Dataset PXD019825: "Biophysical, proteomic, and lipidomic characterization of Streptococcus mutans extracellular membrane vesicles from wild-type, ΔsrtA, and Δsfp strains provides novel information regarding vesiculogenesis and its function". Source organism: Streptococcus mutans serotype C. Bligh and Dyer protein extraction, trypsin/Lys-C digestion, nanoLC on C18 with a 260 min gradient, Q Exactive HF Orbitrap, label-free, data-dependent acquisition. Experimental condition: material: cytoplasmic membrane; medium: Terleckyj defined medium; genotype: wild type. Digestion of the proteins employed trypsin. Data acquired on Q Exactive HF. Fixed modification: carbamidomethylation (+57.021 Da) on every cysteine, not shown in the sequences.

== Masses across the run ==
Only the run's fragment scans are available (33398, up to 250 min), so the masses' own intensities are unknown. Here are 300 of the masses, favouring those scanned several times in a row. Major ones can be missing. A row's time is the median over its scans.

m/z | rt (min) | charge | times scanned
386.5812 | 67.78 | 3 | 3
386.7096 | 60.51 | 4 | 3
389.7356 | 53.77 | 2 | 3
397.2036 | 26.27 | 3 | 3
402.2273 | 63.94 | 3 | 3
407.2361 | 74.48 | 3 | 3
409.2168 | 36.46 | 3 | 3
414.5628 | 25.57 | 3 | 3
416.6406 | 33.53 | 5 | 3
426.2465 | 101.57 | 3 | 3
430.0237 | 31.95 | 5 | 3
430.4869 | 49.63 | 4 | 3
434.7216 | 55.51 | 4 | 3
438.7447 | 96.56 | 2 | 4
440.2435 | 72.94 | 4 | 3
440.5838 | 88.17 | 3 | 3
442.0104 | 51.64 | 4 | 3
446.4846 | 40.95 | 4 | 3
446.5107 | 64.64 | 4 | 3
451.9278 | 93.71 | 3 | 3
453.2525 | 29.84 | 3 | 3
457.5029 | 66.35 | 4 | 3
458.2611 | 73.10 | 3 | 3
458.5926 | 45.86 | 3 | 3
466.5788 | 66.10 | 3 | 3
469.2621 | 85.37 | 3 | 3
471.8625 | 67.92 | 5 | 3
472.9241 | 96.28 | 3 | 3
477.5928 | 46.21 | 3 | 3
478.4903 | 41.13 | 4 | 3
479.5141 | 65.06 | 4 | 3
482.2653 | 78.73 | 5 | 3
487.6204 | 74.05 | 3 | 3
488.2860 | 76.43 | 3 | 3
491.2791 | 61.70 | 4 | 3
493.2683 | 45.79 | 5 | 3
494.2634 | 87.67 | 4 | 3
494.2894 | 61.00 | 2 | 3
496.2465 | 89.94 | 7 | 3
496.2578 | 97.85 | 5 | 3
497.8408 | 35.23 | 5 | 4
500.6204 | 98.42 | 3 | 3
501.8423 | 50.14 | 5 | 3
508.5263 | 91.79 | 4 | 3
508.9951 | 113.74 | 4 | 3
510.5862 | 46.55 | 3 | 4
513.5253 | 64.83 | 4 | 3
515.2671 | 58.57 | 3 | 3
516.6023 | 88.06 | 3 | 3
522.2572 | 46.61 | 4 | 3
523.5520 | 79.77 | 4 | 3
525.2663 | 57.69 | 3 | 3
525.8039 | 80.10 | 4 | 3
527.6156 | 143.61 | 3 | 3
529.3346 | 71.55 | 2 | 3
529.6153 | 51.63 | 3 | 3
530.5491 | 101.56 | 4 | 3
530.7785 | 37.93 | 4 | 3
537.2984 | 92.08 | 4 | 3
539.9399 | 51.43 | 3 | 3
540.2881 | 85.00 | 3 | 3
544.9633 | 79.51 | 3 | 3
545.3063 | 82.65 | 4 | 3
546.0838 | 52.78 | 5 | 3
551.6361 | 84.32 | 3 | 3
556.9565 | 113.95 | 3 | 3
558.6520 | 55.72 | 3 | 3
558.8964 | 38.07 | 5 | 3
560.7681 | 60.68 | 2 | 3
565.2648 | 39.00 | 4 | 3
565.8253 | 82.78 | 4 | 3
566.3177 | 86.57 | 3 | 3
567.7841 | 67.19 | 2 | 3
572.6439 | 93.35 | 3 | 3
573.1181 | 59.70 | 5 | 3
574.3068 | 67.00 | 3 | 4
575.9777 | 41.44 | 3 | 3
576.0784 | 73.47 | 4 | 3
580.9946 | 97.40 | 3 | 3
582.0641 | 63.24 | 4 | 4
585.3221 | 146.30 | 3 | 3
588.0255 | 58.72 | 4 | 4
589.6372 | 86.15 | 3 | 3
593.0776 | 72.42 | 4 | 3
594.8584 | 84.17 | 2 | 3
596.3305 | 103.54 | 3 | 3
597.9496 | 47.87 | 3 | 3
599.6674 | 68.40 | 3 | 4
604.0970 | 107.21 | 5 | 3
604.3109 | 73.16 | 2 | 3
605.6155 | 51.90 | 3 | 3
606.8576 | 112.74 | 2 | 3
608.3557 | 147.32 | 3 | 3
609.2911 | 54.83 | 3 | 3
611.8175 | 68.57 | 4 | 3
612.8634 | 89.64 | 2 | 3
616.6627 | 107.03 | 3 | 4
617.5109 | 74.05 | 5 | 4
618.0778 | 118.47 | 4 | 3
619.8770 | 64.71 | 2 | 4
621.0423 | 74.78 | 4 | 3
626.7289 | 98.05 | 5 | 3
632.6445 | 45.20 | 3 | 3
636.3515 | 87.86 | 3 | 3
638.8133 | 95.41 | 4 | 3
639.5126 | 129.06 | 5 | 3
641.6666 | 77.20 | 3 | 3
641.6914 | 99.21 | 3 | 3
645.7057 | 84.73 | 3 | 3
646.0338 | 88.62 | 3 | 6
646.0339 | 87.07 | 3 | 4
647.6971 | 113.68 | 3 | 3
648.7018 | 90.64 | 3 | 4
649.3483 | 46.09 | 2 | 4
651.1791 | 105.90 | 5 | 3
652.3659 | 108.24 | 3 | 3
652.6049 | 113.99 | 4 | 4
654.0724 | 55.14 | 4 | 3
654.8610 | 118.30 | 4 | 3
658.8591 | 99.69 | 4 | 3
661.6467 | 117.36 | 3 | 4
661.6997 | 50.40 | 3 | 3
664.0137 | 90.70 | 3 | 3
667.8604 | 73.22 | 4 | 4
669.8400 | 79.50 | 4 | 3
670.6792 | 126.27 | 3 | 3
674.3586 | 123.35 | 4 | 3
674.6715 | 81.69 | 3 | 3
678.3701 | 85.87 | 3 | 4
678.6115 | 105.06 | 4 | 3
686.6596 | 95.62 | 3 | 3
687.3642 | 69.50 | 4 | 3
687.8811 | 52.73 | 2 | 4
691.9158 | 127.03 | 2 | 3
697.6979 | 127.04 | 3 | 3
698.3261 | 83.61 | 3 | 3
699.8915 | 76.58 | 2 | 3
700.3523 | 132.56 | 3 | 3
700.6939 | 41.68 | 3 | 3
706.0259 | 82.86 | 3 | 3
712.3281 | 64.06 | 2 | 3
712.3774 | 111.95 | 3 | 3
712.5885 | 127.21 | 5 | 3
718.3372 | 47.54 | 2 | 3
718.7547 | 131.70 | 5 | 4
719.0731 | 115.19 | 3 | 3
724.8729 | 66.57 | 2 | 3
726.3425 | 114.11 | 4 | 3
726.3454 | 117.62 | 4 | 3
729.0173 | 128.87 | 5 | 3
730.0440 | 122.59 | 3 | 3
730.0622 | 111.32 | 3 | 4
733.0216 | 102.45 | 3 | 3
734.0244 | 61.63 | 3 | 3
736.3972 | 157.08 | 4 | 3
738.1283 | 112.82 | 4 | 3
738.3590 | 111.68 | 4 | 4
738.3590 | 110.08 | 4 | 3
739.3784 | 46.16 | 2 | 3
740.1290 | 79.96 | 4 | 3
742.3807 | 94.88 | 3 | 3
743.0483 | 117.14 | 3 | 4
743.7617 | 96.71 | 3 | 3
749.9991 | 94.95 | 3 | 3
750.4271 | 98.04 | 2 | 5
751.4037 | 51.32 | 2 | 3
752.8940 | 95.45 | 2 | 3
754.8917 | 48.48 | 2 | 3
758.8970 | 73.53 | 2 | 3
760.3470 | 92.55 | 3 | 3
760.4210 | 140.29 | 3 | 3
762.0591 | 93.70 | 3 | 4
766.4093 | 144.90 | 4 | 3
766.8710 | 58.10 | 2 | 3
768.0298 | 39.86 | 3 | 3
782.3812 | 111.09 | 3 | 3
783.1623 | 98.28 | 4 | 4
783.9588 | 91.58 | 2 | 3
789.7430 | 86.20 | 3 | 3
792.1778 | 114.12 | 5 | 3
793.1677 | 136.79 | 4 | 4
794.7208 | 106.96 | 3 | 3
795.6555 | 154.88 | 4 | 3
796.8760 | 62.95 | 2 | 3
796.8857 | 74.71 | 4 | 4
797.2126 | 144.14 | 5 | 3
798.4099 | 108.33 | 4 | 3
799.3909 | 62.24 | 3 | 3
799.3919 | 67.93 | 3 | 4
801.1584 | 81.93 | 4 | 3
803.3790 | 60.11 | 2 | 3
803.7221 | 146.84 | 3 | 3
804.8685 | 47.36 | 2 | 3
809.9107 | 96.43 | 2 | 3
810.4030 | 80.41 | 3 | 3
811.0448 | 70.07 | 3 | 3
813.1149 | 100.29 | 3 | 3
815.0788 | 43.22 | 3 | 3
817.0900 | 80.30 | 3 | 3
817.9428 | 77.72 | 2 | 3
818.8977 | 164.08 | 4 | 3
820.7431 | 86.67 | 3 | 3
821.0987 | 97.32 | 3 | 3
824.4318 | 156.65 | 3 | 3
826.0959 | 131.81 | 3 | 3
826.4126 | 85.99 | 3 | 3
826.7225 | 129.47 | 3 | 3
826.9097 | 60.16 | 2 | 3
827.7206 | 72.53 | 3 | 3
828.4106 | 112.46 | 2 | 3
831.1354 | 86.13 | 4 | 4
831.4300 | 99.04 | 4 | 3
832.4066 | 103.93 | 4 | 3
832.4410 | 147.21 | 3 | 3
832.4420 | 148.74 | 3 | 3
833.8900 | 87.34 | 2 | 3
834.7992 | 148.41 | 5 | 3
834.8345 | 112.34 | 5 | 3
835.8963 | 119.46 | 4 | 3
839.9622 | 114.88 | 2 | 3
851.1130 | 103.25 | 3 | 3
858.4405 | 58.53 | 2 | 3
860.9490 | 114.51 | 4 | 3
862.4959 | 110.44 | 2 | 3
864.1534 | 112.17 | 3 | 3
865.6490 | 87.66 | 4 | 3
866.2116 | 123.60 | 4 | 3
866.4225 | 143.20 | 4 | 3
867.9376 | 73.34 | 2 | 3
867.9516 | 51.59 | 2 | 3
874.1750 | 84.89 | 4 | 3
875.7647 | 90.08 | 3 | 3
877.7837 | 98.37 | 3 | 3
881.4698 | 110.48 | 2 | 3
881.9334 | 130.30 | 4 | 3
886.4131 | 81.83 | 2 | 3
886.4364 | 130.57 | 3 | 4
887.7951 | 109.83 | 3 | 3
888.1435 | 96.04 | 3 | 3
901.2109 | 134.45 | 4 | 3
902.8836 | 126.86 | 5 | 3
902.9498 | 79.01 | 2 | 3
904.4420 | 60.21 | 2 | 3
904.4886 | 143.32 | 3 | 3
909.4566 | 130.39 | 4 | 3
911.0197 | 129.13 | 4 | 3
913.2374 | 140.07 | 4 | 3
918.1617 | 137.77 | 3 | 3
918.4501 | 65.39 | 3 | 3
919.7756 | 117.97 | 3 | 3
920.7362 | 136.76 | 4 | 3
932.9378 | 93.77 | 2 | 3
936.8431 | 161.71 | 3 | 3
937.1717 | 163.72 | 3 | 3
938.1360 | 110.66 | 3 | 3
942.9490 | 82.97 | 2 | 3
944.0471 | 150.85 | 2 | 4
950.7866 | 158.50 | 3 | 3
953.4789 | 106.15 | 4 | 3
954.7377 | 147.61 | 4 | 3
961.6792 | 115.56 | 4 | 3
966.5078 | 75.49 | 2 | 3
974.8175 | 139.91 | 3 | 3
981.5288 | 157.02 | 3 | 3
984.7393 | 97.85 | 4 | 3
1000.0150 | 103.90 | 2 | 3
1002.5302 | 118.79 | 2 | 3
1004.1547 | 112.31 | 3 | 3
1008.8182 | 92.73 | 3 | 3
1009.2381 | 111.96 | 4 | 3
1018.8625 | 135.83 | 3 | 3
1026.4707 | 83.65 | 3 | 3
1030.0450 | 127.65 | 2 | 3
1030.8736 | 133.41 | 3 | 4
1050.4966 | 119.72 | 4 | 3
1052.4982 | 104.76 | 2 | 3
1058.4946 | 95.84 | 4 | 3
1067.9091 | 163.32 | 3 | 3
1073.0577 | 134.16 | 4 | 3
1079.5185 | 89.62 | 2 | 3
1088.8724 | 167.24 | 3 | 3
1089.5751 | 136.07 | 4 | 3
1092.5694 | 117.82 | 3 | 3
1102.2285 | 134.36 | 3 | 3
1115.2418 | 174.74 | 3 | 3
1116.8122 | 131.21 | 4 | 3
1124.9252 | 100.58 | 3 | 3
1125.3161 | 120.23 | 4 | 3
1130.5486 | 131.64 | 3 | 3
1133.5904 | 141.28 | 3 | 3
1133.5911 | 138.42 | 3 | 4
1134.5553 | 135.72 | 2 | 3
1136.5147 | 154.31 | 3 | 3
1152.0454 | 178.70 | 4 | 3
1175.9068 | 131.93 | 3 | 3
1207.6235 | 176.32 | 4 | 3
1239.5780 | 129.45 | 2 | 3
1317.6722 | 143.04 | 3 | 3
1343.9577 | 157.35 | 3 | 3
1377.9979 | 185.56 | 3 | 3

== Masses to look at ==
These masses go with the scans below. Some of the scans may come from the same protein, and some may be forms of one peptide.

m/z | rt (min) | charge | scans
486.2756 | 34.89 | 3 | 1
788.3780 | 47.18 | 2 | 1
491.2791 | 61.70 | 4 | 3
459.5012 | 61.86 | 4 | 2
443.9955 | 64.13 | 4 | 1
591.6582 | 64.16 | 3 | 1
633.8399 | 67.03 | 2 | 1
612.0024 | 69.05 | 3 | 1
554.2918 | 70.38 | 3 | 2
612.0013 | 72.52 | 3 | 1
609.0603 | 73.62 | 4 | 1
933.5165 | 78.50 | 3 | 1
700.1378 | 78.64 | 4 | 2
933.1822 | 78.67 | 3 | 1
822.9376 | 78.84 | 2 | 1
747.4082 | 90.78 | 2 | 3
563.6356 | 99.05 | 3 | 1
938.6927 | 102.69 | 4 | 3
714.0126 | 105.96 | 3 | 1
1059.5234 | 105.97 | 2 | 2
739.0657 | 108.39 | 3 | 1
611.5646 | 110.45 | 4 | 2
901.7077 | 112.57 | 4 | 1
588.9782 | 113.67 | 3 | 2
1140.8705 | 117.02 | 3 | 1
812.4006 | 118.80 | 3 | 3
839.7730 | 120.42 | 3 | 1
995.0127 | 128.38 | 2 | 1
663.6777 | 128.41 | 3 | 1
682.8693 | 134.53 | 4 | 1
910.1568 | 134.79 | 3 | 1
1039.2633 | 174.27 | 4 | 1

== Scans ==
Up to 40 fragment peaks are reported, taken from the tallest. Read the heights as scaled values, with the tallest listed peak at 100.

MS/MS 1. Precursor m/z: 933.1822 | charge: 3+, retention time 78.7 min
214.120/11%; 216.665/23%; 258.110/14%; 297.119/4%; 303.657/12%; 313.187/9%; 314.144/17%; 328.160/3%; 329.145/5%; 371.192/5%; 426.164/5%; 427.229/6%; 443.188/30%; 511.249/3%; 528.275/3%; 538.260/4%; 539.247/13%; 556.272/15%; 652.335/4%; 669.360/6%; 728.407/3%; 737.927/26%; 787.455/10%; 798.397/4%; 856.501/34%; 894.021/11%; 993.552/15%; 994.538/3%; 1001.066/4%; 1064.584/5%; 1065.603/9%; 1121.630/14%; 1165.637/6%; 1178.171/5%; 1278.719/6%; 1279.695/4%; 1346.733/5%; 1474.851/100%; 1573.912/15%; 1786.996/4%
Rank 1: NAQEILENVNVVPVLTAHPTQVQRK
Conf.: firm
Runners-up: n/a
From: Phosphoenolpyruvate carboxylase (ppc, Q8DV10)
Explained peaks: {"214.120": "internal NV", "258.110": "internal QE", "297.119": "b3-NH3", "313.187": "internal VNV", "314.144": "b3", "328.160": "internal NVN", "329.145": "internal AQE", "371.192": "internal QEI", "426.164": "b4-NH3", "427.229": "internal NVNV", "443.188": "b4", "528.275": "a5", "538.260": "b5-H2O", "539.247": "b5-NH3", "556.272": "b5", "652.335": "b6-NH3", "669.360": "b6", "737.927": "y13^2", "787.455": "y14^2", "798.397": "b7", "856.501": "y7", "894.021": "y16^2", "993.552": "y8", "1064.584": "y9", "1121.630": "y20^2", "1165.637": "y10", "1178.171": "y21^2", "1278.719": "y11", "1474.851": "y13", "1573.912": "y14", "1786.996": "y16"}

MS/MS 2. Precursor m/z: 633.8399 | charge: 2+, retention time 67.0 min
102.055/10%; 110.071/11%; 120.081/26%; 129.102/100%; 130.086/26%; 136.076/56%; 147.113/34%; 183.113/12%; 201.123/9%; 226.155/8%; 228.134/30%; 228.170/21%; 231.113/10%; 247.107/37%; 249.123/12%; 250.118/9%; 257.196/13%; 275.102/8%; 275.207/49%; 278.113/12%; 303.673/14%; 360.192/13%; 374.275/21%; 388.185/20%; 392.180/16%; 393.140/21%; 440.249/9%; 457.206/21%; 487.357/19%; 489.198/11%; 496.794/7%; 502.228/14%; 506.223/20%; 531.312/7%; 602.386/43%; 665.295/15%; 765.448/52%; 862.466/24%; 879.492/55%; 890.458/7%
Rank 1: [-17.0265]-QYLNYDIVKK
Conf.: firm
Runners-up: n/a
From: Phosphoenolpyruvate carboxylase (ppc, Q8DV10)
Explained peaks: {"129.102": "y1-H2O", "130.086": "y1-NH3", "136.076": "immonium Y", "147.113": "y1", "228.134": "internal LN", "228.170": "internal VK", "247.107": "a2", "250.118": "internal NY-CO", "257.196": "y2-H2O", "275.102": "b2", "275.207": "y2", "278.113": "internal NY", "360.192": "a3", "374.275": "y3", "388.185": "b3", "392.180": "internal YDI", "393.140": "internal NYD", "440.249": "y7^2", "487.357": "y4", "496.794": "y8^2", "502.228": "b4", "506.223": "internal LNYD", "602.386": "y5", "665.295": "b5", "765.448": "y6", "862.466": "y7-NH3", "879.492": "y7"}

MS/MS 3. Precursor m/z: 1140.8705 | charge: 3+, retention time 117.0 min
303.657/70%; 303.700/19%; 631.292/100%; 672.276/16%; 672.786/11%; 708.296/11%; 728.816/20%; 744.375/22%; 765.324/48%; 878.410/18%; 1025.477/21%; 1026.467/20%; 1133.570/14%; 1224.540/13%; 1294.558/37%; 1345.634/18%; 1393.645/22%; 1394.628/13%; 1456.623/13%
Rank 1: QDSSVHETCVAELLASANIVANYSDLPEEEK at M+2
Conf.: tentative
Runners-up: n/a
From: Phosphoenolpyruvate carboxylase (ppc, Q8DV10), if the peptide is right
Explained peaks: {"631.292": "y5", "672.276": "b12^2", "728.816": "b13^2", "744.375": "y6", "765.324": "b7-H2O", "1294.558": "y11", "1393.645": "y12", "1394.628": "b26^2", "1456.623": "b13"}

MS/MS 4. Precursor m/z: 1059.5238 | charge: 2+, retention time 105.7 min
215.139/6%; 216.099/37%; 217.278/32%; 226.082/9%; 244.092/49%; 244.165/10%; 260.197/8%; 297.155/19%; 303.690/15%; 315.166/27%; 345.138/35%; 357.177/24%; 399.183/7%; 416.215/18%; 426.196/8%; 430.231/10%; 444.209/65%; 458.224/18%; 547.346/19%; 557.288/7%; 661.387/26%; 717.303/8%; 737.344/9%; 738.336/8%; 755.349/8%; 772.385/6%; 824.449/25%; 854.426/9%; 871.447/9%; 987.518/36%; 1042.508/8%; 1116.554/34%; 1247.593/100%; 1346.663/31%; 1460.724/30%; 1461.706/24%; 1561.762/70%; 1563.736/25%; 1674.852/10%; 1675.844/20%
Rank 1: VTNEITNVMEYYNSSLIK
Conf.: firm
Runners-up: n/a
From: Phosphoenolpyruvate carboxylase (ppc, Q8DV10)
Explained peaks: {"215.139": "internal IT", "216.099": "internal TN", "226.082": "internal NE-H2O", "244.092": "internal NE", "260.197": "y2", "297.155": "b3-H2O", "315.166": "b3", "345.138": "internal TNE", "357.177": "internal NEI", "416.215": "a4", "426.196": "b4-H2O", "444.209": "b4", "458.224": "internal TNEI", "547.346": "y5", "557.288": "b5", "661.387": "y6", "755.349": "b7-NH3", "772.385": "b7", "824.449": "y7", "854.426": "b8-NH3", "871.447": "b8", "987.518": "y8", "1116.554": "y9", "1247.593": "y10", "1346.663": "y11", "1460.724": "y12", "1561.762": "y13", "1674.852": "y14", "1675.844": "y14 iso1"}

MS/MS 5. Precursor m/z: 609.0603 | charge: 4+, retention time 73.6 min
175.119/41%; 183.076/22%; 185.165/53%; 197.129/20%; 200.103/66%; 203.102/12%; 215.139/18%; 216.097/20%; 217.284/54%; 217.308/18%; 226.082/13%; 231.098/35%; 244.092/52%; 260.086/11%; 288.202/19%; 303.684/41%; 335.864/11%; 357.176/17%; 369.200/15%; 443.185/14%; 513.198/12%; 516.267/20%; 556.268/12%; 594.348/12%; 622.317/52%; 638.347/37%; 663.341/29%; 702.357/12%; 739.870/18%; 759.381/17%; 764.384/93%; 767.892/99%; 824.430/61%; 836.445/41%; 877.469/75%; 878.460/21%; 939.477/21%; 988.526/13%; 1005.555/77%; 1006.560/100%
Rank 1: AQNELTEIGSDNGVKITFFHGR
Conf.: firm
Runners-up: n/a
From: a variant or close relative of Phosphoenolpyruvate carboxylase (ppc, Q8DV10)
Explained peaks: {"175.119": "y1", "183.076": "b2-NH3", "197.129": "internal LT-H2O", "200.103": "b2", "203.102": "internal TE-CO", "215.139": "internal LT", "216.097": "internal NE-CO", "226.082": "internal NE-H2O", "231.098": "internal TE", "244.092": "internal NE", "260.086": "internal GSD", "335.864": "y8^3", "357.176": "internal NEL", "369.200": "y3", "443.185": "b4", "516.267": "y4", "556.268": "b5", "638.347": "y11^2", "663.341": "y5", "759.381": "y14-NH3^2", "764.384": "y6", "767.892": "y14^2", "824.430": "y15^2", "877.469": "y7", "939.477": "y17^2", "988.526": "y8-NH3", "1005.555": "y8"}

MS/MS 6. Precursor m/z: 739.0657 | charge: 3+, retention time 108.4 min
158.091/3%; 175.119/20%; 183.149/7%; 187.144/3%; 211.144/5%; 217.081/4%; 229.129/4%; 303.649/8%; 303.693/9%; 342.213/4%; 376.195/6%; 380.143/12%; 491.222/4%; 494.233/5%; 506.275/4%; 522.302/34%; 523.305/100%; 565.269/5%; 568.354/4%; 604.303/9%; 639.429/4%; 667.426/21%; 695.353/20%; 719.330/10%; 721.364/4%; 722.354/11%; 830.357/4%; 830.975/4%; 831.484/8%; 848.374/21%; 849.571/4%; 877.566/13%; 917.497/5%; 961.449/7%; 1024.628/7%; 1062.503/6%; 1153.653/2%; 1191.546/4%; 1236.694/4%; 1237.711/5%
Rank 1: ARVQIVPLFETIEDLDNSR
Conf.: firm
Runners-up: n/a
From: Phosphoenolpyruvate carboxylase (ppc, Q8DV10)
Explained peaks: {"158.091": "y1-NH3", "175.119": "y1", "376.195": "y3", "491.222": "y4", "568.354": "b5", "604.303": "y5", "639.429": "a6", "667.426": "b6", "719.330": "y6", "830.357": "y7-H2O", "848.374": "y7", "849.571": "a8", "877.566": "b8", "961.449": "y8", "1024.628": "b9", "1062.503": "y9", "1153.653": "b10", "1191.546": "y10", "1236.694": "b11-H2O", "1237.711": "b11-NH3"}

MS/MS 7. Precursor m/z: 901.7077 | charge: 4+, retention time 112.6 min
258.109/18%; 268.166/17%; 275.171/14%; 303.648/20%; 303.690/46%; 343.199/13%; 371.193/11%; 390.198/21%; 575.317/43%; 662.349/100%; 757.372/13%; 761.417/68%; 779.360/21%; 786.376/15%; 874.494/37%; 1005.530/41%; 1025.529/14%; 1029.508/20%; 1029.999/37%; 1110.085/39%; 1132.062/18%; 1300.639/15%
Rank 1: LTEQGEVIGNKYGNKDVAYYNLEMLVSATLDR
Conf.: tentative
Runners-up: n/a
From: Phosphoenolpyruvate carboxylase (ppc, Q8DV10), if the peptide is right
Explained peaks: {"258.109": "internal EQ", "343.199": "internal KDV", "575.317": "y5", "662.349": "y6", "757.372": "b7", "761.417": "y7", "786.376": "b21^3", "874.494": "y8", "1005.530": "y9"}

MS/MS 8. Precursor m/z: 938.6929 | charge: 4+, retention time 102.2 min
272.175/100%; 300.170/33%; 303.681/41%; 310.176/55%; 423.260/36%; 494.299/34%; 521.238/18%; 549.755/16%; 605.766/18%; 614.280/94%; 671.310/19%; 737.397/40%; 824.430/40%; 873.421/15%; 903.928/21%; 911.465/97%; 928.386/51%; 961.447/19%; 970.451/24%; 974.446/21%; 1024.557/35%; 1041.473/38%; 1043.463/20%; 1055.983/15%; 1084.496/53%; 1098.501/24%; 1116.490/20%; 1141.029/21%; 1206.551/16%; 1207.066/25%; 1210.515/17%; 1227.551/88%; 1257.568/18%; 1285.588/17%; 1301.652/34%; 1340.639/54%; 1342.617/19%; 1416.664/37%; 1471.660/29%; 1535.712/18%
Rank 1: WIAANHNYQEIMLGYSDSNKDGGYLSSGWALYK
Conf.: firm
Runners-up: n/a
From: Phosphoenolpyruvate carboxylase (ppc, Q8DV10)
Explained peaks: {"272.175": "a2", "300.170": "b2", "310.176": "y2", "423.260": "y3", "494.299": "y4", "549.755": "b9^2", "605.766": "b10-NH3^2", "614.280": "b10^2", "737.397": "y6", "824.430": "y7", "873.421": "y16^2", "911.465": "y8", "970.451": "b8", "974.446": "y18^2", "1024.557": "y9", "1055.983": "y19^2", "1084.496": "y20^2", "1098.501": "b9", "1141.029": "y21^2", "1206.551": "y22^2", "1210.515": "b10-NH3", "1227.551": "b10", "1301.652": "y12", "1340.639": "b11", "1416.664": "y13", "1471.660": "b12"}

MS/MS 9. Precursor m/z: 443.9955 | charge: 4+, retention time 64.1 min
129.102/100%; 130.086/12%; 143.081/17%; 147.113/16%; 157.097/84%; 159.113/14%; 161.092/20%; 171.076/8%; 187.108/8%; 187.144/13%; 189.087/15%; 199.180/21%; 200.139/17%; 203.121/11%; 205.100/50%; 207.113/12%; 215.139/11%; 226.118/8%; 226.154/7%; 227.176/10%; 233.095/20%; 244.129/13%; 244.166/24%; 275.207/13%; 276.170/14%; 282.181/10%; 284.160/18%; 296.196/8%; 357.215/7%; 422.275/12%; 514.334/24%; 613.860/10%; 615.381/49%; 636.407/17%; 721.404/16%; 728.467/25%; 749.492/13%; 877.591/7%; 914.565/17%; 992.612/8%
Rank 1: TMVGSASFDKITLFKK
Conf.: firm
Runners-up: n/a
From: Phosphoenolpyruvate carboxylase (ppc, Q8DV10)
Explained peaks: {"129.102": "y1-H2O", "130.086": "y1-NH3", "147.113": "y1", "205.100": "a2", "226.118": "internal VGS-H2O", "233.095": "b2", "244.129": "internal VGS", "275.207": "y2", "357.215": "internal DKI", "422.275": "y3", "613.860": "y10^2", "636.407": "y5", "721.404": "y13^2", "749.492": "y6", "877.591": "y7", "992.612": "y8"}
Another precursor seems to contribute: STLLSVITAAKPK [z=3] - b2 189.087, y2 244.166, y5 514.334, y6 615.381, y7 728.467, y9 914.565

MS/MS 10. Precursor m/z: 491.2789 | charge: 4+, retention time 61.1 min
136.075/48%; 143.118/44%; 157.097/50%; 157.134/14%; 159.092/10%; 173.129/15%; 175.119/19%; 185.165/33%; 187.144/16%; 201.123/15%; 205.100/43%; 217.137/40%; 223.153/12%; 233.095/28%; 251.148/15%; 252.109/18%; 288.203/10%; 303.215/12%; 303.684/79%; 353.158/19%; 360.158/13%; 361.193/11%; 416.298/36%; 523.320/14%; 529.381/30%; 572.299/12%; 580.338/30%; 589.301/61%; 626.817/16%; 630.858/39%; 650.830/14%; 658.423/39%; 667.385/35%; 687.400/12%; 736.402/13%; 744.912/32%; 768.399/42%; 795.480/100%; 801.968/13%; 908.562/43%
Rank 1: KTMLDLTNHIHELLRK
Conf.: firm
Runners-up: n/a
From: Phosphoenolpyruvate carboxylase (ppc, Q8DV10)
Explained peaks: {"205.100": "internal TM-CO", "223.153": "internal HI-CO", "233.095": "internal TM", "251.148": "internal HI", "252.109": "internal NH", "303.215": "y2", "353.158": "internal TNH", "360.158": "internal MLD", "361.193": "b3", "416.298": "y3", "523.320": "y8^2", "529.381": "y4", "580.338": "y9^2", "589.301": "b5", "630.858": "y10^2", "658.423": "y5", "687.400": "y11^2", "736.402": "y12-NH3^2", "744.912": "y12^2", "795.480": "y6", "908.562": "y7"}

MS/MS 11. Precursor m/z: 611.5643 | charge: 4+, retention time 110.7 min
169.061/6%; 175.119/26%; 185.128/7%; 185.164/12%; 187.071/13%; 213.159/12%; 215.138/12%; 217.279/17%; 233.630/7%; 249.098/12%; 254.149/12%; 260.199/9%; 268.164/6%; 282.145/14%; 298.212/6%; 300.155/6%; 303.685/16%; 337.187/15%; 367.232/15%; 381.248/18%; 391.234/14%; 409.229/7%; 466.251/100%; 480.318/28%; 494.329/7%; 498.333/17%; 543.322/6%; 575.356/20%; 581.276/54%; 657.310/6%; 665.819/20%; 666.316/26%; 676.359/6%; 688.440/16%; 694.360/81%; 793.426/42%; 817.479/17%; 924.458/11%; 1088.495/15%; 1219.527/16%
Rank 1: QHIISHTESISDMFELAIMLK
Conf.: good
Runners-up: n/a
From: Phosphoenolpyruvate carboxylase (ppc, Q8DV10)
Explained peaks: {"249.098": "b2-NH3", "260.199": "y2", "391.234": "y3", "575.356": "y5", "665.819": "b12-H2O^2", "666.316": "b12-NH3^2", "688.440": "y6", "817.479": "y7", "924.458": "y16-NH3^2"}
Another precursor seems to contribute: EGLMTTIHAYTGDQMVLDGPHR [z=4] - y1 175.119, b2 187.071, b3 300.155, y3 409.229, y4 466.251, y5 581.276, y6 694.360, y7 793.426

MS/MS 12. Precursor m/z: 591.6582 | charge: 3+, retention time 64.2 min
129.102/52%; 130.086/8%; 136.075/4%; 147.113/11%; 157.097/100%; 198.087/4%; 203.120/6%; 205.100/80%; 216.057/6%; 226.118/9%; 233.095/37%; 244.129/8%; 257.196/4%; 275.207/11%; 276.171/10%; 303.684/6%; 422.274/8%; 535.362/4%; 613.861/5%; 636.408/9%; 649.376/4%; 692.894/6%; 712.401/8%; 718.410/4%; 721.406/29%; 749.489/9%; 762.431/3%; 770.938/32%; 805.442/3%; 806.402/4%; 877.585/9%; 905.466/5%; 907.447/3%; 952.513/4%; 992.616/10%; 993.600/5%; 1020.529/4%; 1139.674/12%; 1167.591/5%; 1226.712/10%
The same neutral mass as scan 9, in a different charge state and at about the same time. The peaks in common include scan 9's y2, y3, y5, y6, y7, y8, y10^2 and y13^2.
Rank 1: TMVGSASFDKITLFKK
Conf.: firm
Runners-up: n/a
From: Phosphoenolpyruvate carboxylase (ppc, Q8DV10)
Explained peaks: {"129.102": "y1-H2O", "130.086": "y1-NH3", "147.113": "y1", "157.097": "internal VG", "205.100": "a2", "233.095": "b2", "244.129": "internal DK", "257.196": "y2-H2O", "275.207": "y2", "276.171": "internal FK", "422.274": "y3", "535.362": "y4", "613.861": "y10^2", "636.408": "y5", "649.376": "y11^2", "692.894": "y12^2", "712.401": "y13-H2O^2", "721.406": "y13^2", "749.489": "y6", "762.431": "y14-NH3^2", "770.938": "y14^2", "877.585": "y7", "992.616": "y8", "1139.674": "y9", "1226.712": "y10"}

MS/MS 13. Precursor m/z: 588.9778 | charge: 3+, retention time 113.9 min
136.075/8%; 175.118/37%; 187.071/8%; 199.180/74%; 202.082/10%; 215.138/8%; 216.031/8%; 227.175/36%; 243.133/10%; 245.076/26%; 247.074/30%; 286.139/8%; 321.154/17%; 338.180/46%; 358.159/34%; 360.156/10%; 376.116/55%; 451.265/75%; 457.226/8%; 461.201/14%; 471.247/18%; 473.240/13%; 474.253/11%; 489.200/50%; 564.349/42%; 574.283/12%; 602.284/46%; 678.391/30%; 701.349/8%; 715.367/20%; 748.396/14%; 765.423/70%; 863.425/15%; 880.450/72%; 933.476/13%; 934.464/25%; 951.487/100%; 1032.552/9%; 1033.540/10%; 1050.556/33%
Rank 1: LIMDEIVADSNLIYR
Conf.: firm
Runners-up: n/a
From: Phosphoenolpyruvate carboxylase (ppc, Q8DV10)
Explained peaks: {"136.075": "immonium Y", "175.118": "y1", "187.071": "internal AD", "199.180": "a2", "202.082": "internal SN", "215.138": "internal EI-CO", "227.175": "b2", "243.133": "internal EI", "245.076": "internal DE", "247.074": "internal MD", "286.139": "internal VAD", "321.154": "y2-NH3", "338.180": "y2", "358.159": "internal DEI", "360.156": "internal IMD", "376.116": "internal MDE", "451.265": "y3", "457.226": "internal DEIV", "473.240": "b4", "489.200": "internal IMDE", "564.349": "y4", "602.284": "b5", "678.391": "y5", "715.367": "b6", "748.396": "y6-NH3", "765.423": "y6", "863.425": "y7-NH3", "880.450": "y7", "933.476": "y8-H2O", "934.464": "y8-NH3", "951.487": "y8", "1032.552": "y9-H2O", "1050.556": "y9"}

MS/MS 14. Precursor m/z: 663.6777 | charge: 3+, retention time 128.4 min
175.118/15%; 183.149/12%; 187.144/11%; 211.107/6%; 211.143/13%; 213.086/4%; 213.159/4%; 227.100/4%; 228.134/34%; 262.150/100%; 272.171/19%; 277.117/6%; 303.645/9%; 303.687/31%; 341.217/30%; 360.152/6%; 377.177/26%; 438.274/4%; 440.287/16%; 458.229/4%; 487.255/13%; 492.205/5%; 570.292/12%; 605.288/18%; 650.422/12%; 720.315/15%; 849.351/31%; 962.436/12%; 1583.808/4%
Rank 1: VQIVPLFETIEDLDN[+0.9840]SR
Conf.: firm
Runners-up: n/a
From: Phosphoenolpyruvate carboxylase (ppc, Q8DV10)
Explained peaks: {"175.118": "y1", "183.149": "internal PL-CO", "211.107": "b2-NH3", "211.143": "internal PL", "213.159": "internal IV", "228.134": "b2", "262.150": "y2", "277.117": "internal FE", "341.217": "b3", "360.152": "y3-NH3", "377.177": "y3", "440.287": "b4", "487.255": "internal PLFE", "492.205": "y4", "605.288": "y5", "650.422": "b6", "720.315": "y6", "849.351": "y7", "962.436": "y8"}

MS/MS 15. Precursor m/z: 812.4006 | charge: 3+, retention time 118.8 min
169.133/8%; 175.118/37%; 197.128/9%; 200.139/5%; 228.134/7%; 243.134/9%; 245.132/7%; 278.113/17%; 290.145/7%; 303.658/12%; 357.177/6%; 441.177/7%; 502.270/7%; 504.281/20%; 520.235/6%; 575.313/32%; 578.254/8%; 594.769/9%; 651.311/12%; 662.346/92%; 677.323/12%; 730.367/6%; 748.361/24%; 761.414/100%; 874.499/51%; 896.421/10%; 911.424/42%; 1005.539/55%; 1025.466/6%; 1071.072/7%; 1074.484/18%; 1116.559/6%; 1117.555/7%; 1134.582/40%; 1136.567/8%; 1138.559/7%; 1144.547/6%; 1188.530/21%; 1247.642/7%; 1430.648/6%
Rank 1: YGNKDVAYYNLEMLVSATLDR
Conf.: firm
Runners-up: n/a
From: Phosphoenolpyruvate carboxylase (ppc, Q8DV10)
Explained peaks: {"175.118": "y1", "200.139": "internal NL-CO", "228.134": "internal NL", "243.134": "internal LE", "245.132": "internal ML", "278.113": "internal YN", "290.145": "y2", "357.177": "internal NLE", "441.177": "internal YYN", "504.281": "y4", "575.313": "y5", "578.254": "b5", "594.769": "b10^2", "651.311": "b11^2", "662.346": "y6", "677.323": "b6", "748.361": "b7", "761.414": "y7", "874.499": "y8", "911.424": "b8", "1005.539": "y9", "1074.484": "b9", "1117.555": "y10-NH3", "1134.582": "y10", "1136.567": "y20^2", "1188.530": "b10", "1430.648": "b12"}

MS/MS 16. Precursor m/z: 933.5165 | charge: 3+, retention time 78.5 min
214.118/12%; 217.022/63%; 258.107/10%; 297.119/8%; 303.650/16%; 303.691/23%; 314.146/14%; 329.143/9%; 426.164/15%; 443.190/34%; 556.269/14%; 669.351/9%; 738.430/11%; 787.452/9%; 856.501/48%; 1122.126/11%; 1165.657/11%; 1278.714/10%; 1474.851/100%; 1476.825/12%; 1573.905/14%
Rank 1: NAQEILENVNVVPVLTAHPTQVQRK at M+1
Conf.: fair
Runners-up: NAQEILEN[+0.9840]VNVVPVLTAHPTQVQRK, speculative; NAQEILENVN[+0.9840]VVPVLTAHPTQVQRK, speculative
A deamidated peptide is hard to tell from a heavier isotope of the unmodified one.
From: Phosphoenolpyruvate carboxylase (ppc, Q8DV10)
Explained peaks, assuming the first: {"214.118": "internal NV", "258.107": "internal QE", "297.119": "b3-NH3", "314.146": "b3", "329.143": "internal AQE", "426.164": "b4-NH3", "443.190": "b4", "556.269": "b5", "669.351": "b6", "787.452": "y14^2", "856.501": "y7", "1165.657": "y10", "1278.714": "y11", "1474.851": "y13", "1573.905": "y14"}

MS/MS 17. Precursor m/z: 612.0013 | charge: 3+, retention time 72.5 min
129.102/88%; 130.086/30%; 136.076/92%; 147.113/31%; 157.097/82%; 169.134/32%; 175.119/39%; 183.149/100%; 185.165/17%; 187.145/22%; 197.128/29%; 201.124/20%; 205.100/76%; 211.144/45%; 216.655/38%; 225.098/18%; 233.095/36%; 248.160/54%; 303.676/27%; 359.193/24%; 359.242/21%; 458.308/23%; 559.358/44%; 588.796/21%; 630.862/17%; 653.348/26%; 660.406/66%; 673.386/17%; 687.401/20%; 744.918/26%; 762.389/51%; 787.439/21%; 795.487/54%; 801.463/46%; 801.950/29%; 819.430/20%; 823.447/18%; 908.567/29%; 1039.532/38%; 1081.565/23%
Against scan 10, this peptide measures about 128.10 Da lighter. Shared peaks include scan 10's y6, y7, y10^2, y11^2 and y12^2. Moved by the same mass: that scan's b3 to 233.095 (b2 here).
Rank 1: TMLDLTNHIHELLRK
Conf.: good
Runners-up: n/a
From: Phosphoenolpyruvate carboxylase (ppc, Q8DV10)
Explained peaks: {"129.102": "y1-H2O", "130.086": "y1-NH3", "147.113": "y1", "205.100": "a2", "233.095": "b2", "588.796": "b10^2", "630.862": "y10^2", "687.401": "y11^2", "744.918": "y12^2", "795.487": "y6", "801.463": "y13^2", "908.567": "y7", "1039.532": "b9"}

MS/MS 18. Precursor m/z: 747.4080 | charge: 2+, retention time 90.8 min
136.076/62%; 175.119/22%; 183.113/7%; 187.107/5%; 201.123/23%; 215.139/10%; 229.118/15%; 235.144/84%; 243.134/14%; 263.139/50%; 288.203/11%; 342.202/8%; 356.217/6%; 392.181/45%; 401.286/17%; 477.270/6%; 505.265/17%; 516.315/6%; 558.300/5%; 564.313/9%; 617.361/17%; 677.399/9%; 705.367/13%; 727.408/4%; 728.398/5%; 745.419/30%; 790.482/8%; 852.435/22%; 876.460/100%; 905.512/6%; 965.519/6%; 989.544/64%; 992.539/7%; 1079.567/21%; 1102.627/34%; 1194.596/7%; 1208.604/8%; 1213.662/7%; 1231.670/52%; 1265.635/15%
Rank 1: YVELIMQTDIIR
Conf.: firm
Runners-up: n/a
From: Phosphoenolpyruvate carboxylase (ppc, Q8DV10)
Explained peaks: {"136.076": "immonium Y", "175.119": "y1", "201.123": "internal VE-CO", "215.139": "internal EL-CO", "229.118": "internal VE", "235.144": "a2", "243.134": "internal EL", "263.139": "b2", "288.203": "y2", "342.202": "internal VEL", "356.217": "internal ELI", "392.181": "b3", "401.286": "y3", "477.270": "a4", "505.265": "b4", "516.315": "y4", "617.361": "y5", "727.408": "y6-H2O", "728.398": "y6-NH3", "745.419": "y6", "876.460": "y7", "989.544": "y8", "1102.627": "y9", "1213.662": "y10-H2O", "1231.670": "y10"}

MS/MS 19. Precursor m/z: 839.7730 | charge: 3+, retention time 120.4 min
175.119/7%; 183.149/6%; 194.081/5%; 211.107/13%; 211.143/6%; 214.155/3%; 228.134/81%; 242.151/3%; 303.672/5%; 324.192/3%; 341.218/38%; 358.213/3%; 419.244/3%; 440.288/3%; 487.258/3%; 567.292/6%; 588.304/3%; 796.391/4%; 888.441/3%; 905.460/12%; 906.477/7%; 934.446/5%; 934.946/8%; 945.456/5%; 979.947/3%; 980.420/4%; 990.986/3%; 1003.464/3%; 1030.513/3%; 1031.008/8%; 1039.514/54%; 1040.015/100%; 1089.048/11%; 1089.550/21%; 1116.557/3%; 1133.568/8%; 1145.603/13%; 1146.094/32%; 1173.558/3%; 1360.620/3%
Compared with scan 14, the neutral mass is about 528.29 Da heavier. Recurring here: that scan's b2, b3, b4 and y1. Shifted by that mass: that scan's y3 to 905.460 (y7 here), y5 to 1133.568 (y9 here).
Rank 1: VQIVPLFETIEDLDNSREIMR
Conf.: firm
Runners-up: n/a
From: Phosphoenolpyruvate carboxylase (ppc, Q8DV10)
Explained peaks: {"175.119": "y1", "183.149": "internal PL-CO", "211.107": "b2-NH3", "211.143": "internal PL", "214.155": "internal QI-CO", "228.134": "b2", "242.151": "internal QI", "324.192": "b3-NH3", "341.218": "b3", "358.213": "internal PLF", "419.244": "y3", "440.288": "b4", "487.258": "internal PLFE", "567.292": "y9^2", "588.304": "internal PLFET", "796.391": "y13^2", "888.441": "y7-NH3", "905.460": "y7", "934.446": "y15^2", "934.946": "y15^2 iso1", "990.986": "y16^2", "1003.464": "y8-NH3", "1030.513": "y17-H2O^2", "1031.008": "y17-NH3^2", "1039.514": "y17^2", "1040.015": "y17^2 iso1", "1089.048": "y18^2", "1089.550": "y18^2 iso1", "1133.568": "y9", "1360.620": "y11-NH3"}

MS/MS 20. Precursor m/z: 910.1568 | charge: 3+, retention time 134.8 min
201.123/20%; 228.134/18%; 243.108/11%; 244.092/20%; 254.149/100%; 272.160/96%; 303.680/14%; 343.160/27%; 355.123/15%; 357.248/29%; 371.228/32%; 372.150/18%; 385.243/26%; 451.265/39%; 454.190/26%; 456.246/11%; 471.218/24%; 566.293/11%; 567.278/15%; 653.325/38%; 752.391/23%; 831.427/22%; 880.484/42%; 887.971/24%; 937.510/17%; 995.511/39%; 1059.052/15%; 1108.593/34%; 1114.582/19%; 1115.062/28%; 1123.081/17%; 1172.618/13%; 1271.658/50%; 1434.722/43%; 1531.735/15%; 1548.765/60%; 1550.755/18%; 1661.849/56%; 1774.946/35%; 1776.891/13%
Rank 1: ISALVQNEVILNYYIDKVSDLYR
Conf.: firm
Runners-up: n/a
From: Phosphoenolpyruvate carboxylase (ppc, Q8DV10)
Explained peaks: {"201.123": "b2", "228.134": "internal VQ", "243.108": "internal QN", "244.092": "internal NE", "254.149": "b3-H2O", "272.160": "b3", "343.160": "internal NEV", "357.248": "a4", "371.228": "internal SALV", "372.150": "internal QNE", "385.243": "b4", "451.265": "y3", "456.246": "internal NEVI", "471.218": "internal VQNE", "566.293": "y4", "653.325": "y5", "752.391": "y6", "831.427": "y13^2", "880.484": "y7", "887.971": "y14^2", "937.510": "y15^2", "995.511": "y8", "1059.052": "y17^2", "1108.593": "y9", "1123.081": "y18^2", "1172.618": "y19^2", "1271.658": "y10", "1434.722": "y11", "1531.735": "y12-NH3", "1548.765": "y12", "1661.849": "y13", "1774.946": "y14"}

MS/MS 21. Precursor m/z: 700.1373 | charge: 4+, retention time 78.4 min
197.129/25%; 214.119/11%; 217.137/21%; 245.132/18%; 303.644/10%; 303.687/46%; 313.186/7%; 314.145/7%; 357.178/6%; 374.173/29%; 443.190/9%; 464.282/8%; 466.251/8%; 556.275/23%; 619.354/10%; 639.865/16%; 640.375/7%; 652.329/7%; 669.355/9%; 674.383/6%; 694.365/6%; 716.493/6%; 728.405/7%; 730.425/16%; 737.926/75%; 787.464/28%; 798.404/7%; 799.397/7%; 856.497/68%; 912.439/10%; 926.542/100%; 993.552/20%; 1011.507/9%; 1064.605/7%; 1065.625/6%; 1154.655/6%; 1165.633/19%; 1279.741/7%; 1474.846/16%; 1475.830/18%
The same neutral mass as scan 1, at another charge and at about the same time. Shared peaks include scan 1's b7, y7, y8, y9, y10, y13, y13^2 and y14^2.
Rank 1: NAQEILENVNVVPVLTAHPTQVQRK
Conf.: firm
Runners-up: n/a
From: Phosphoenolpyruvate carboxylase (ppc, Q8DV10)
Explained peaks: {"197.129": "internal VP", "214.119": "internal NV", "313.186": "internal VNV", "314.145": "b3", "357.178": "internal LEN", "443.190": "b4", "556.275": "b5", "619.354": "internal PVLTAH", "639.865": "y11^2", "652.329": "b6-NH3", "669.355": "b6", "737.926": "y13^2", "787.464": "y14^2", "798.404": "b7", "856.497": "y7", "912.439": "b8", "993.552": "y8", "1011.507": "b9", "1064.605": "y9", "1165.633": "y10", "1474.846": "y13"}

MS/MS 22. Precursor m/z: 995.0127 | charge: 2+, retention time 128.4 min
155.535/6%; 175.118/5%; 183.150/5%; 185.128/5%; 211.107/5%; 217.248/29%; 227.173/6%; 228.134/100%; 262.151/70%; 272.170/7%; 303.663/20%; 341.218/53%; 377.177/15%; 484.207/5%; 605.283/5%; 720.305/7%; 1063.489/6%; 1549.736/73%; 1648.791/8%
Same neutral mass as scan 14, in a different charge state and at about the same time. Recurring here: scan 14's b2, b3, y1, y2, y3 and y5.
Rank 1: VQIVPLFETIEDLDN[+0.9840]SR
Conf.: firm
Runners-up: n/a
From: Phosphoenolpyruvate carboxylase (ppc, Q8DV10)
Explained peaks: {"175.118": "y1", "211.107": "b2-NH3", "228.134": "b2", "262.151": "y2", "341.218": "b3", "377.177": "y3", "605.283": "y5", "1063.489": "y9", "1549.736": "y13", "1648.791": "y14"}

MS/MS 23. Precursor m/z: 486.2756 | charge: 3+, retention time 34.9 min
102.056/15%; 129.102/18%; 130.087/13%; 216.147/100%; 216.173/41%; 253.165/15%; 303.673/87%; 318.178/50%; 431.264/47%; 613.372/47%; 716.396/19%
Rank 1: IRLTEQGEVIGNK
Conf.: good
Runners-up: n/a
From: Phosphoenolpyruvate carboxylase (ppc, Q8DV10)
Explained peaks: {"102.056": "immonium E", "129.102": "y1-H2O", "130.087": "y1-NH3", "253.165": "b2-NH3", "318.178": "y3", "431.264": "y4", "613.372": "b5", "716.396": "y7"}

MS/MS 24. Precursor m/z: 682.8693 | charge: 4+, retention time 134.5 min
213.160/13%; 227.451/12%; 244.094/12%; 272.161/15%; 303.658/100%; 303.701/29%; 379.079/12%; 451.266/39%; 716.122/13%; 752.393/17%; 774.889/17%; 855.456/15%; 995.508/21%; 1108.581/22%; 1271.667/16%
Same neutral mass as scan 20, at another charge and at about the same time. Recurring here: that scan's b3, y3, y6, y8, y9 and y10.
Rank 1: ISALVQNEVILNYYIDKVSDLYR
Conf.: good
Runners-up: n/a
From: Phosphoenolpyruvate carboxylase (ppc, Q8DV10)
Explained peaks: {"213.160": "internal LV", "244.094": "internal NE", "272.161": "b3", "451.266": "y3", "752.393": "y6", "774.889": "y12^2", "855.456": "b8", "995.508": "y8", "1108.581": "y9", "1271.667": "y10"}

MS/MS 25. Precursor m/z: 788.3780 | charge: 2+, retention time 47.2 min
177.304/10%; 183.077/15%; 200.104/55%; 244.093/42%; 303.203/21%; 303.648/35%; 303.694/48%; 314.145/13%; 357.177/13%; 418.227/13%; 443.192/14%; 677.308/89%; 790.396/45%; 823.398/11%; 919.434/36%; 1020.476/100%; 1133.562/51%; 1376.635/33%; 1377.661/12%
Rank 1: AQNELTEIGSDN[+0.9840]GVK
Conf.: firm
Runners-up: n/a
From: a variant or close relative of Phosphoenolpyruvate carboxylase (ppc, Q8DV10)
Explained peaks: {"183.077": "b2-NH3", "200.104": "b2", "244.093": "internal NE", "303.203": "y3", "314.145": "b3", "357.177": "internal NEL", "418.227": "y4", "443.192": "b4", "677.308": "y7", "790.396": "y8", "919.434": "y9", "1020.476": "y10", "1133.562": "y11", "1376.635": "y13"}

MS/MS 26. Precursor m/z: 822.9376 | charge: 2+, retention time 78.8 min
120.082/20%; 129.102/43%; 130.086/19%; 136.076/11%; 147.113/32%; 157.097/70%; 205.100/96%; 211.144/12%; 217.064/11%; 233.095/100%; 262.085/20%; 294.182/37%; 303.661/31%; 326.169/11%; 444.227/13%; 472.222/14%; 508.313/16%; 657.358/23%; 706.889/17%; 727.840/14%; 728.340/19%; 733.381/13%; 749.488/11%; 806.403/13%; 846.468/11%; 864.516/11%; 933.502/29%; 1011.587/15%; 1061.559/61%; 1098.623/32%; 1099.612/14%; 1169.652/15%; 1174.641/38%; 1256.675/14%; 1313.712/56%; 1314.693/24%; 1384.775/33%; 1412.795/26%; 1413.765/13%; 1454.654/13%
Compared with scan 12, this peptide measures about 128.09 Da lighter. Recurring here: scan 12's b2 and y1. Moved by the same mass: that scan's y3 to 294.182 (y2 here), y5 to 508.313 (y4 here), y7 to 749.488 (y6 here), y8 to 864.516 (y7 here), y9 to 1011.587 (y8 here).
Rank 1: TMVGSASFDKITLFK
Conf.: firm
Runners-up: n/a
From: Phosphoenolpyruvate carboxylase (ppc, Q8DV10)
Explained peaks: {"120.082": "immonium F", "129.102": "y1-H2O", "130.086": "y1-NH3", "147.113": "y1", "157.097": "internal VG", "205.100": "a2", "233.095": "b2", "294.182": "y2", "508.313": "y4", "657.358": "y12^2", "706.889": "y13^2", "749.488": "y6", "864.516": "y7", "1011.587": "y8", "1098.623": "y9", "1169.652": "y10", "1256.675": "y11", "1313.712": "y12", "1412.795": "y13"}
Another precursor seems to contribute: M[+15.9949]NPLIQSLTESQLR [z=2] - b2 262.085, b4 472.222, y6 733.381, y7 846.468, y8 933.502, y9 1061.559, y10 1174.641, y12 1384.775

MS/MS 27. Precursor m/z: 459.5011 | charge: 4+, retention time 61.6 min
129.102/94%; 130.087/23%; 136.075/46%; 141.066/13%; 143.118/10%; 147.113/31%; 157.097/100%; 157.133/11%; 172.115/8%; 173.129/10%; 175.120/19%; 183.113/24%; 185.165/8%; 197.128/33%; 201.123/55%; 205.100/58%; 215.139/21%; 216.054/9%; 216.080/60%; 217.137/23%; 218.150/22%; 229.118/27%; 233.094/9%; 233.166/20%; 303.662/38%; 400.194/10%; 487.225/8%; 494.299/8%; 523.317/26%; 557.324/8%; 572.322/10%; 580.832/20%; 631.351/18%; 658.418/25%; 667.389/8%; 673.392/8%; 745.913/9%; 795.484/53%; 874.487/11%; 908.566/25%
Compared with scan 17, this peptide measures about 0.99 Da heavier. The peaks in common include scan 17's b2, y1, y6 and y7. Moved by the same mass, divided by the ion's charge: scan 17's y10^2 to 631.351.
Rank 1: TMLDLTN[+0.9840]HIHELLRK
Conf.: firm
Runners-up: n/a
From: Phosphoenolpyruvate carboxylase (ppc, Q8DV10)
Explained peaks: {"129.102": "y1-H2O", "130.087": "y1-NH3", "147.113": "y1", "205.100": "a2", "233.094": "b2", "523.317": "y8^2", "572.322": "y9-NH3^2", "580.832": "y9^2", "631.351": "y10^2", "658.418": "y5", "795.484": "y6", "908.566": "y7"}

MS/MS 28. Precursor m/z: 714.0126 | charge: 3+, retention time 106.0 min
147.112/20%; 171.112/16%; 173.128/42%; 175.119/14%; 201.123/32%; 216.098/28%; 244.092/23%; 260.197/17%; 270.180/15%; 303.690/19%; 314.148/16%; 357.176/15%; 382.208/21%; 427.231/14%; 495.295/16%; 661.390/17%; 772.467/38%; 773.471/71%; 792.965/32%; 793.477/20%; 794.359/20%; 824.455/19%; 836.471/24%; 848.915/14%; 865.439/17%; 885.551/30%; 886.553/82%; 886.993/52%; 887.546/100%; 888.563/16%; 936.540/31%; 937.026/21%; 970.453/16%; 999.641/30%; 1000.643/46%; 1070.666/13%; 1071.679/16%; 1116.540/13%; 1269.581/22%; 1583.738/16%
Rank 1: VTNEITNVMEYYNSSLIK and a sodium ion in place of a proton (+21.982 Da), position not fixed by the fragments
Conf.: tentative
Runners-up: n/a
From: Phosphoenolpyruvate carboxylase (ppc, Q8DV10), if the peptide is right
Explained peaks: {"147.112": "y1", "173.128": "a2", "201.123": "b2", "260.197": "y2", "661.390": "y6", "824.455": "y7", "848.915": "y14^2", "970.453": "y16^2", "1269.581": "y10", "1583.738": "y13"}

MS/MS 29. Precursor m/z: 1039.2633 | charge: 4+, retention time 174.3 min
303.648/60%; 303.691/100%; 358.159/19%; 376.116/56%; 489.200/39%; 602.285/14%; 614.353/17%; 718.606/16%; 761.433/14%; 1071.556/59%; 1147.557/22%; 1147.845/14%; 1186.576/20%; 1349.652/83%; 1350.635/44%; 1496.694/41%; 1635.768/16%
Rank 1: LIMDEIVADSNLIYRDLVFGNEHFYDYFFAASPIR
Conf.: tentative
Runners-up: n/a
From: Phosphoenolpyruvate carboxylase (ppc, Q8DV10), if the peptide is right
Explained peaks: {"358.159": "internal DEI", "376.116": "internal MDE", "489.200": "internal IMDE", "602.285": "b5", "614.353": "y6", "761.433": "y7", "1071.556": "y9", "1186.576": "y10", "1349.652": "y11", "1496.694": "y12"}

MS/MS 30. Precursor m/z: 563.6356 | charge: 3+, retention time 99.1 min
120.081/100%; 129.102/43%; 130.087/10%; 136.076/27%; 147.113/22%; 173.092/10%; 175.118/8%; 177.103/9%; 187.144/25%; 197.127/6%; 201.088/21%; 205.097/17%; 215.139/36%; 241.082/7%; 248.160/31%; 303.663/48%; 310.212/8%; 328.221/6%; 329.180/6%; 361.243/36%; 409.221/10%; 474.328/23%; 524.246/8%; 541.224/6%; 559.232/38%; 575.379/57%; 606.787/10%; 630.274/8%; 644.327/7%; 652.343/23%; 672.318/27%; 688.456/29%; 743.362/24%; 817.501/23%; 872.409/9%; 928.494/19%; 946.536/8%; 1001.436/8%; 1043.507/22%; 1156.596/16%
Rank 1: N[+0.9840]DKEAIAEEITILTK
Conf.: good
Runners-up: n/a
From: Phosphoenolpyruvate carboxylase (ppc, Q8DV10)
Explained peaks: {"129.102": "y1-H2O", "130.087": "y1-NH3", "147.113": "y1", "173.092": "internal EA-CO", "187.144": "internal IT-CO", "197.127": "internal IT-H2O", "201.088": "internal EA", "215.139": "internal IT", "248.160": "y2", "310.212": "internal ITI-H2O", "328.221": "internal ITI", "329.180": "internal KEA", "361.243": "y3", "474.328": "y4", "541.224": "b5-H2O", "559.232": "b5", "575.379": "y5", "644.327": "a6", "672.318": "b6", "688.456": "y6", "743.362": "b7", "817.501": "y7", "872.409": "b8", "946.536": "y8", "1001.436": "b9"}

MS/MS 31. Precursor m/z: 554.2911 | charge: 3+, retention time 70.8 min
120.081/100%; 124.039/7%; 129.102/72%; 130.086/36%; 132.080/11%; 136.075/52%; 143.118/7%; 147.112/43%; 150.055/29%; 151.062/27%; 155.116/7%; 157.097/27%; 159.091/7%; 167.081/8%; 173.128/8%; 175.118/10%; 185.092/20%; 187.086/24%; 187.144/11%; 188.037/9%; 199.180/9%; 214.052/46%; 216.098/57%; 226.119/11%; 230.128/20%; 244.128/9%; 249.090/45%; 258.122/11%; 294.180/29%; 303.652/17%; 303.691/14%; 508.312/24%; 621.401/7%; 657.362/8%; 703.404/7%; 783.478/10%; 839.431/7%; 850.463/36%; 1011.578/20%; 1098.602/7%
Compared with scan 26, this peptide measures about 15.99 Da heavier. Recurring here: that scan's y1, y2, y4, y8, y9 and y12^2. Moved by the same mass: scan 26's b2 to 249.090.
Rank 1: TM[+15.9949]VGSASFDKITLFK
Conf.: firm
Runners-up: n/a
From: Phosphoenolpyruvate carboxylase (ppc, Q8DV10)
Explained peaks: {"120.081": "immonium F", "129.102": "y1-H2O", "130.086": "y1-NH3", "147.112": "y1", "185.092": "b2-CH4SO", "216.098": "internal GSA", "226.119": "internal VGS-H2O", "244.128": "internal VGS", "249.090": "b2", "294.180": "y2", "508.312": "y4", "621.401": "y5", "657.362": "y12^2", "1011.578": "y8", "1098.602": "y9"}

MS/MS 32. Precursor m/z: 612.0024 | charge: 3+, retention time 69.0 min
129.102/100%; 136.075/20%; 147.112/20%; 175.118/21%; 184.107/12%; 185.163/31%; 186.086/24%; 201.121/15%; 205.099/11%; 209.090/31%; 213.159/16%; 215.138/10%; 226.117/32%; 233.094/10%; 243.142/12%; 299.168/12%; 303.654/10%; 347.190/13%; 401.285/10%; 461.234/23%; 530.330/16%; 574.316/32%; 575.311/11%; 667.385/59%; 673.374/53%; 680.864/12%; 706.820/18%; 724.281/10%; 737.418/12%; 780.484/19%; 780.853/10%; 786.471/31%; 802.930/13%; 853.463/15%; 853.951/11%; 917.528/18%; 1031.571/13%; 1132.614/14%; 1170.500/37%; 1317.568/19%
Relative to scan 10, this peptide measures about 128.10 Da lighter. Shifted by that mass, divided by the ion's charge: that scan's y2 to 175.118 (y1 here), y4 to 401.285 (y3 here), y5 to 530.330 (y4 here), y6 to 667.385 (y5 here), y12^2 to 680.864 (y11^2 here).
Rank 1: KTMLDLTNHIHELLR
Conf.: firm
Runners-up: n/a
From: Phosphoenolpyruvate carboxylase (ppc, Q8DV10)
Explained peaks: {"175.118": "y1", "401.285": "y3", "530.330": "y4", "575.311": "b10-H2O^2", "667.385": "y5", "680.864": "y11^2", "737.418": "y12^2", "780.484": "y6", "802.930": "y13^2", "853.463": "y14^2", "917.528": "y7", "1031.571": "y8", "1132.614": "y9"}
Another precursor seems to contribute: NKPTFTPHTDTGDFVIVINAEK [z=4] - y1 147.112, b2 243.142, y3 347.190, y4 461.234, y5 574.316, y7 786.471

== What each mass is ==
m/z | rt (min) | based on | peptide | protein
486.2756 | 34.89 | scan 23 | IRLTEQGEVIGNK | ppc
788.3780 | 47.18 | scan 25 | AQNELTEIGSDN[+0.9840]GVK | a variant or close relative of ppc
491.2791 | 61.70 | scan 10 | KTMLDLTNHIHELLRK | ppc
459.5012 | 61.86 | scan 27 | TMLDLTN[+0.9840]HIHELLRK | ppc
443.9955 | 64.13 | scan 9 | TMVGSASFDKITLFKK | ppc
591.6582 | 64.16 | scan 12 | TMVGSASFDKITLFKK | ppc
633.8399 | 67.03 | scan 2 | [-17.0265]-QYLNYDIVKK | ppc
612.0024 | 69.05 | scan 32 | KTMLDLTNHIHELLR | ppc
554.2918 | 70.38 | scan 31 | TM[+15.9949]VGSASFDKITLFK | ppc
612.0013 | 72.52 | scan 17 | TMLDLTNHIHELLRK | ppc
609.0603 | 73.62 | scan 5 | AQNELTEIGSDNGVKITFFHGR | a variant or close relative of ppc
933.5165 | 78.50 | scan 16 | NAQEILENVNVVPVLTAHPTQVQRK at M+1 (uncertain) | ppc
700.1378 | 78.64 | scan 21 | NAQEILENVNVVPVLTAHPTQVQRK | ppc
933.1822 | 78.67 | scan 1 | NAQEILENVNVVPVLTAHPTQVQRK | ppc
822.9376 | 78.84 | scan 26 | TMVGSASFDKITLFK | ppc
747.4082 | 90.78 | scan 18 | YVELIMQTDIIR | ppc
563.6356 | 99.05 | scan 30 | N[+0.9840]DKEAIAEEITILTK | ppc
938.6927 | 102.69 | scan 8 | WIAANHNYQEIMLGYSDSNKDGGYLSSGWALYK | ppc
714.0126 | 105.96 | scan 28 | VTNEITNVMEYYNSSLIK plus a sodium ion in place of a proton (+21.982 Da), site not determined (only a guess) | ppc, if the peptide is right
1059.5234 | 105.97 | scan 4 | VTNEITNVMEYYNSSLIK | ppc
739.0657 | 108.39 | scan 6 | ARVQIVPLFETIEDLDNSR | ppc
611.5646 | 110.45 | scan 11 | QHIISHTESISDMFELAIMLK | ppc
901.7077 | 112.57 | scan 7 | LTEQGEVIGNKYGNKDVAYYNLEMLVSATLDR (uncertain) | ppc, if the peptide is right
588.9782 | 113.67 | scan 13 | LIMDEIVADSNLIYR | ppc
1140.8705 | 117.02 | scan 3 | QDSSVHETCVAELLASANIVANYSDLPEEEK at M+2 (uncertain) | ppc, if the peptide is right
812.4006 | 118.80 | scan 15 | YGNKDVAYYNLEMLVSATLDR | ppc
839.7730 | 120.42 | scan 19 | VQIVPLFETIEDLDNSREIMR | ppc
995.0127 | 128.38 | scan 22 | VQIVPLFETIEDLDN[+0.9840]SR | ppc
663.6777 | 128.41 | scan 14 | VQIVPLFETIEDLDN[+0.9840]SR | ppc
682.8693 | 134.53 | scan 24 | ISALVQNEVILNYYIDKVSDLYR | ppc
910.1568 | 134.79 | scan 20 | ISALVQNEVILNYYIDKVSDLYR | ppc
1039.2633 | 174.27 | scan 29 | LIMDEIVADSNLIYRDLVFGNEHFYDYFFAASPIR (uncertain) | ppc, if the peptide is right

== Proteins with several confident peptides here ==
- Scans 1, 2, 4, 5, 6, 8, 9, 10, 11, 12, 13, 14, 15, 16, 17, 18, 19, 20, 21, 22, 23, 24, 25, 26, 27, 30, 31 and 32: 21 peptides of Phosphoenolpyruvate carboxylase (ppc, Q8DV10) or of its close relatives. Scans 3, 7, 28 and 29 may belong here too.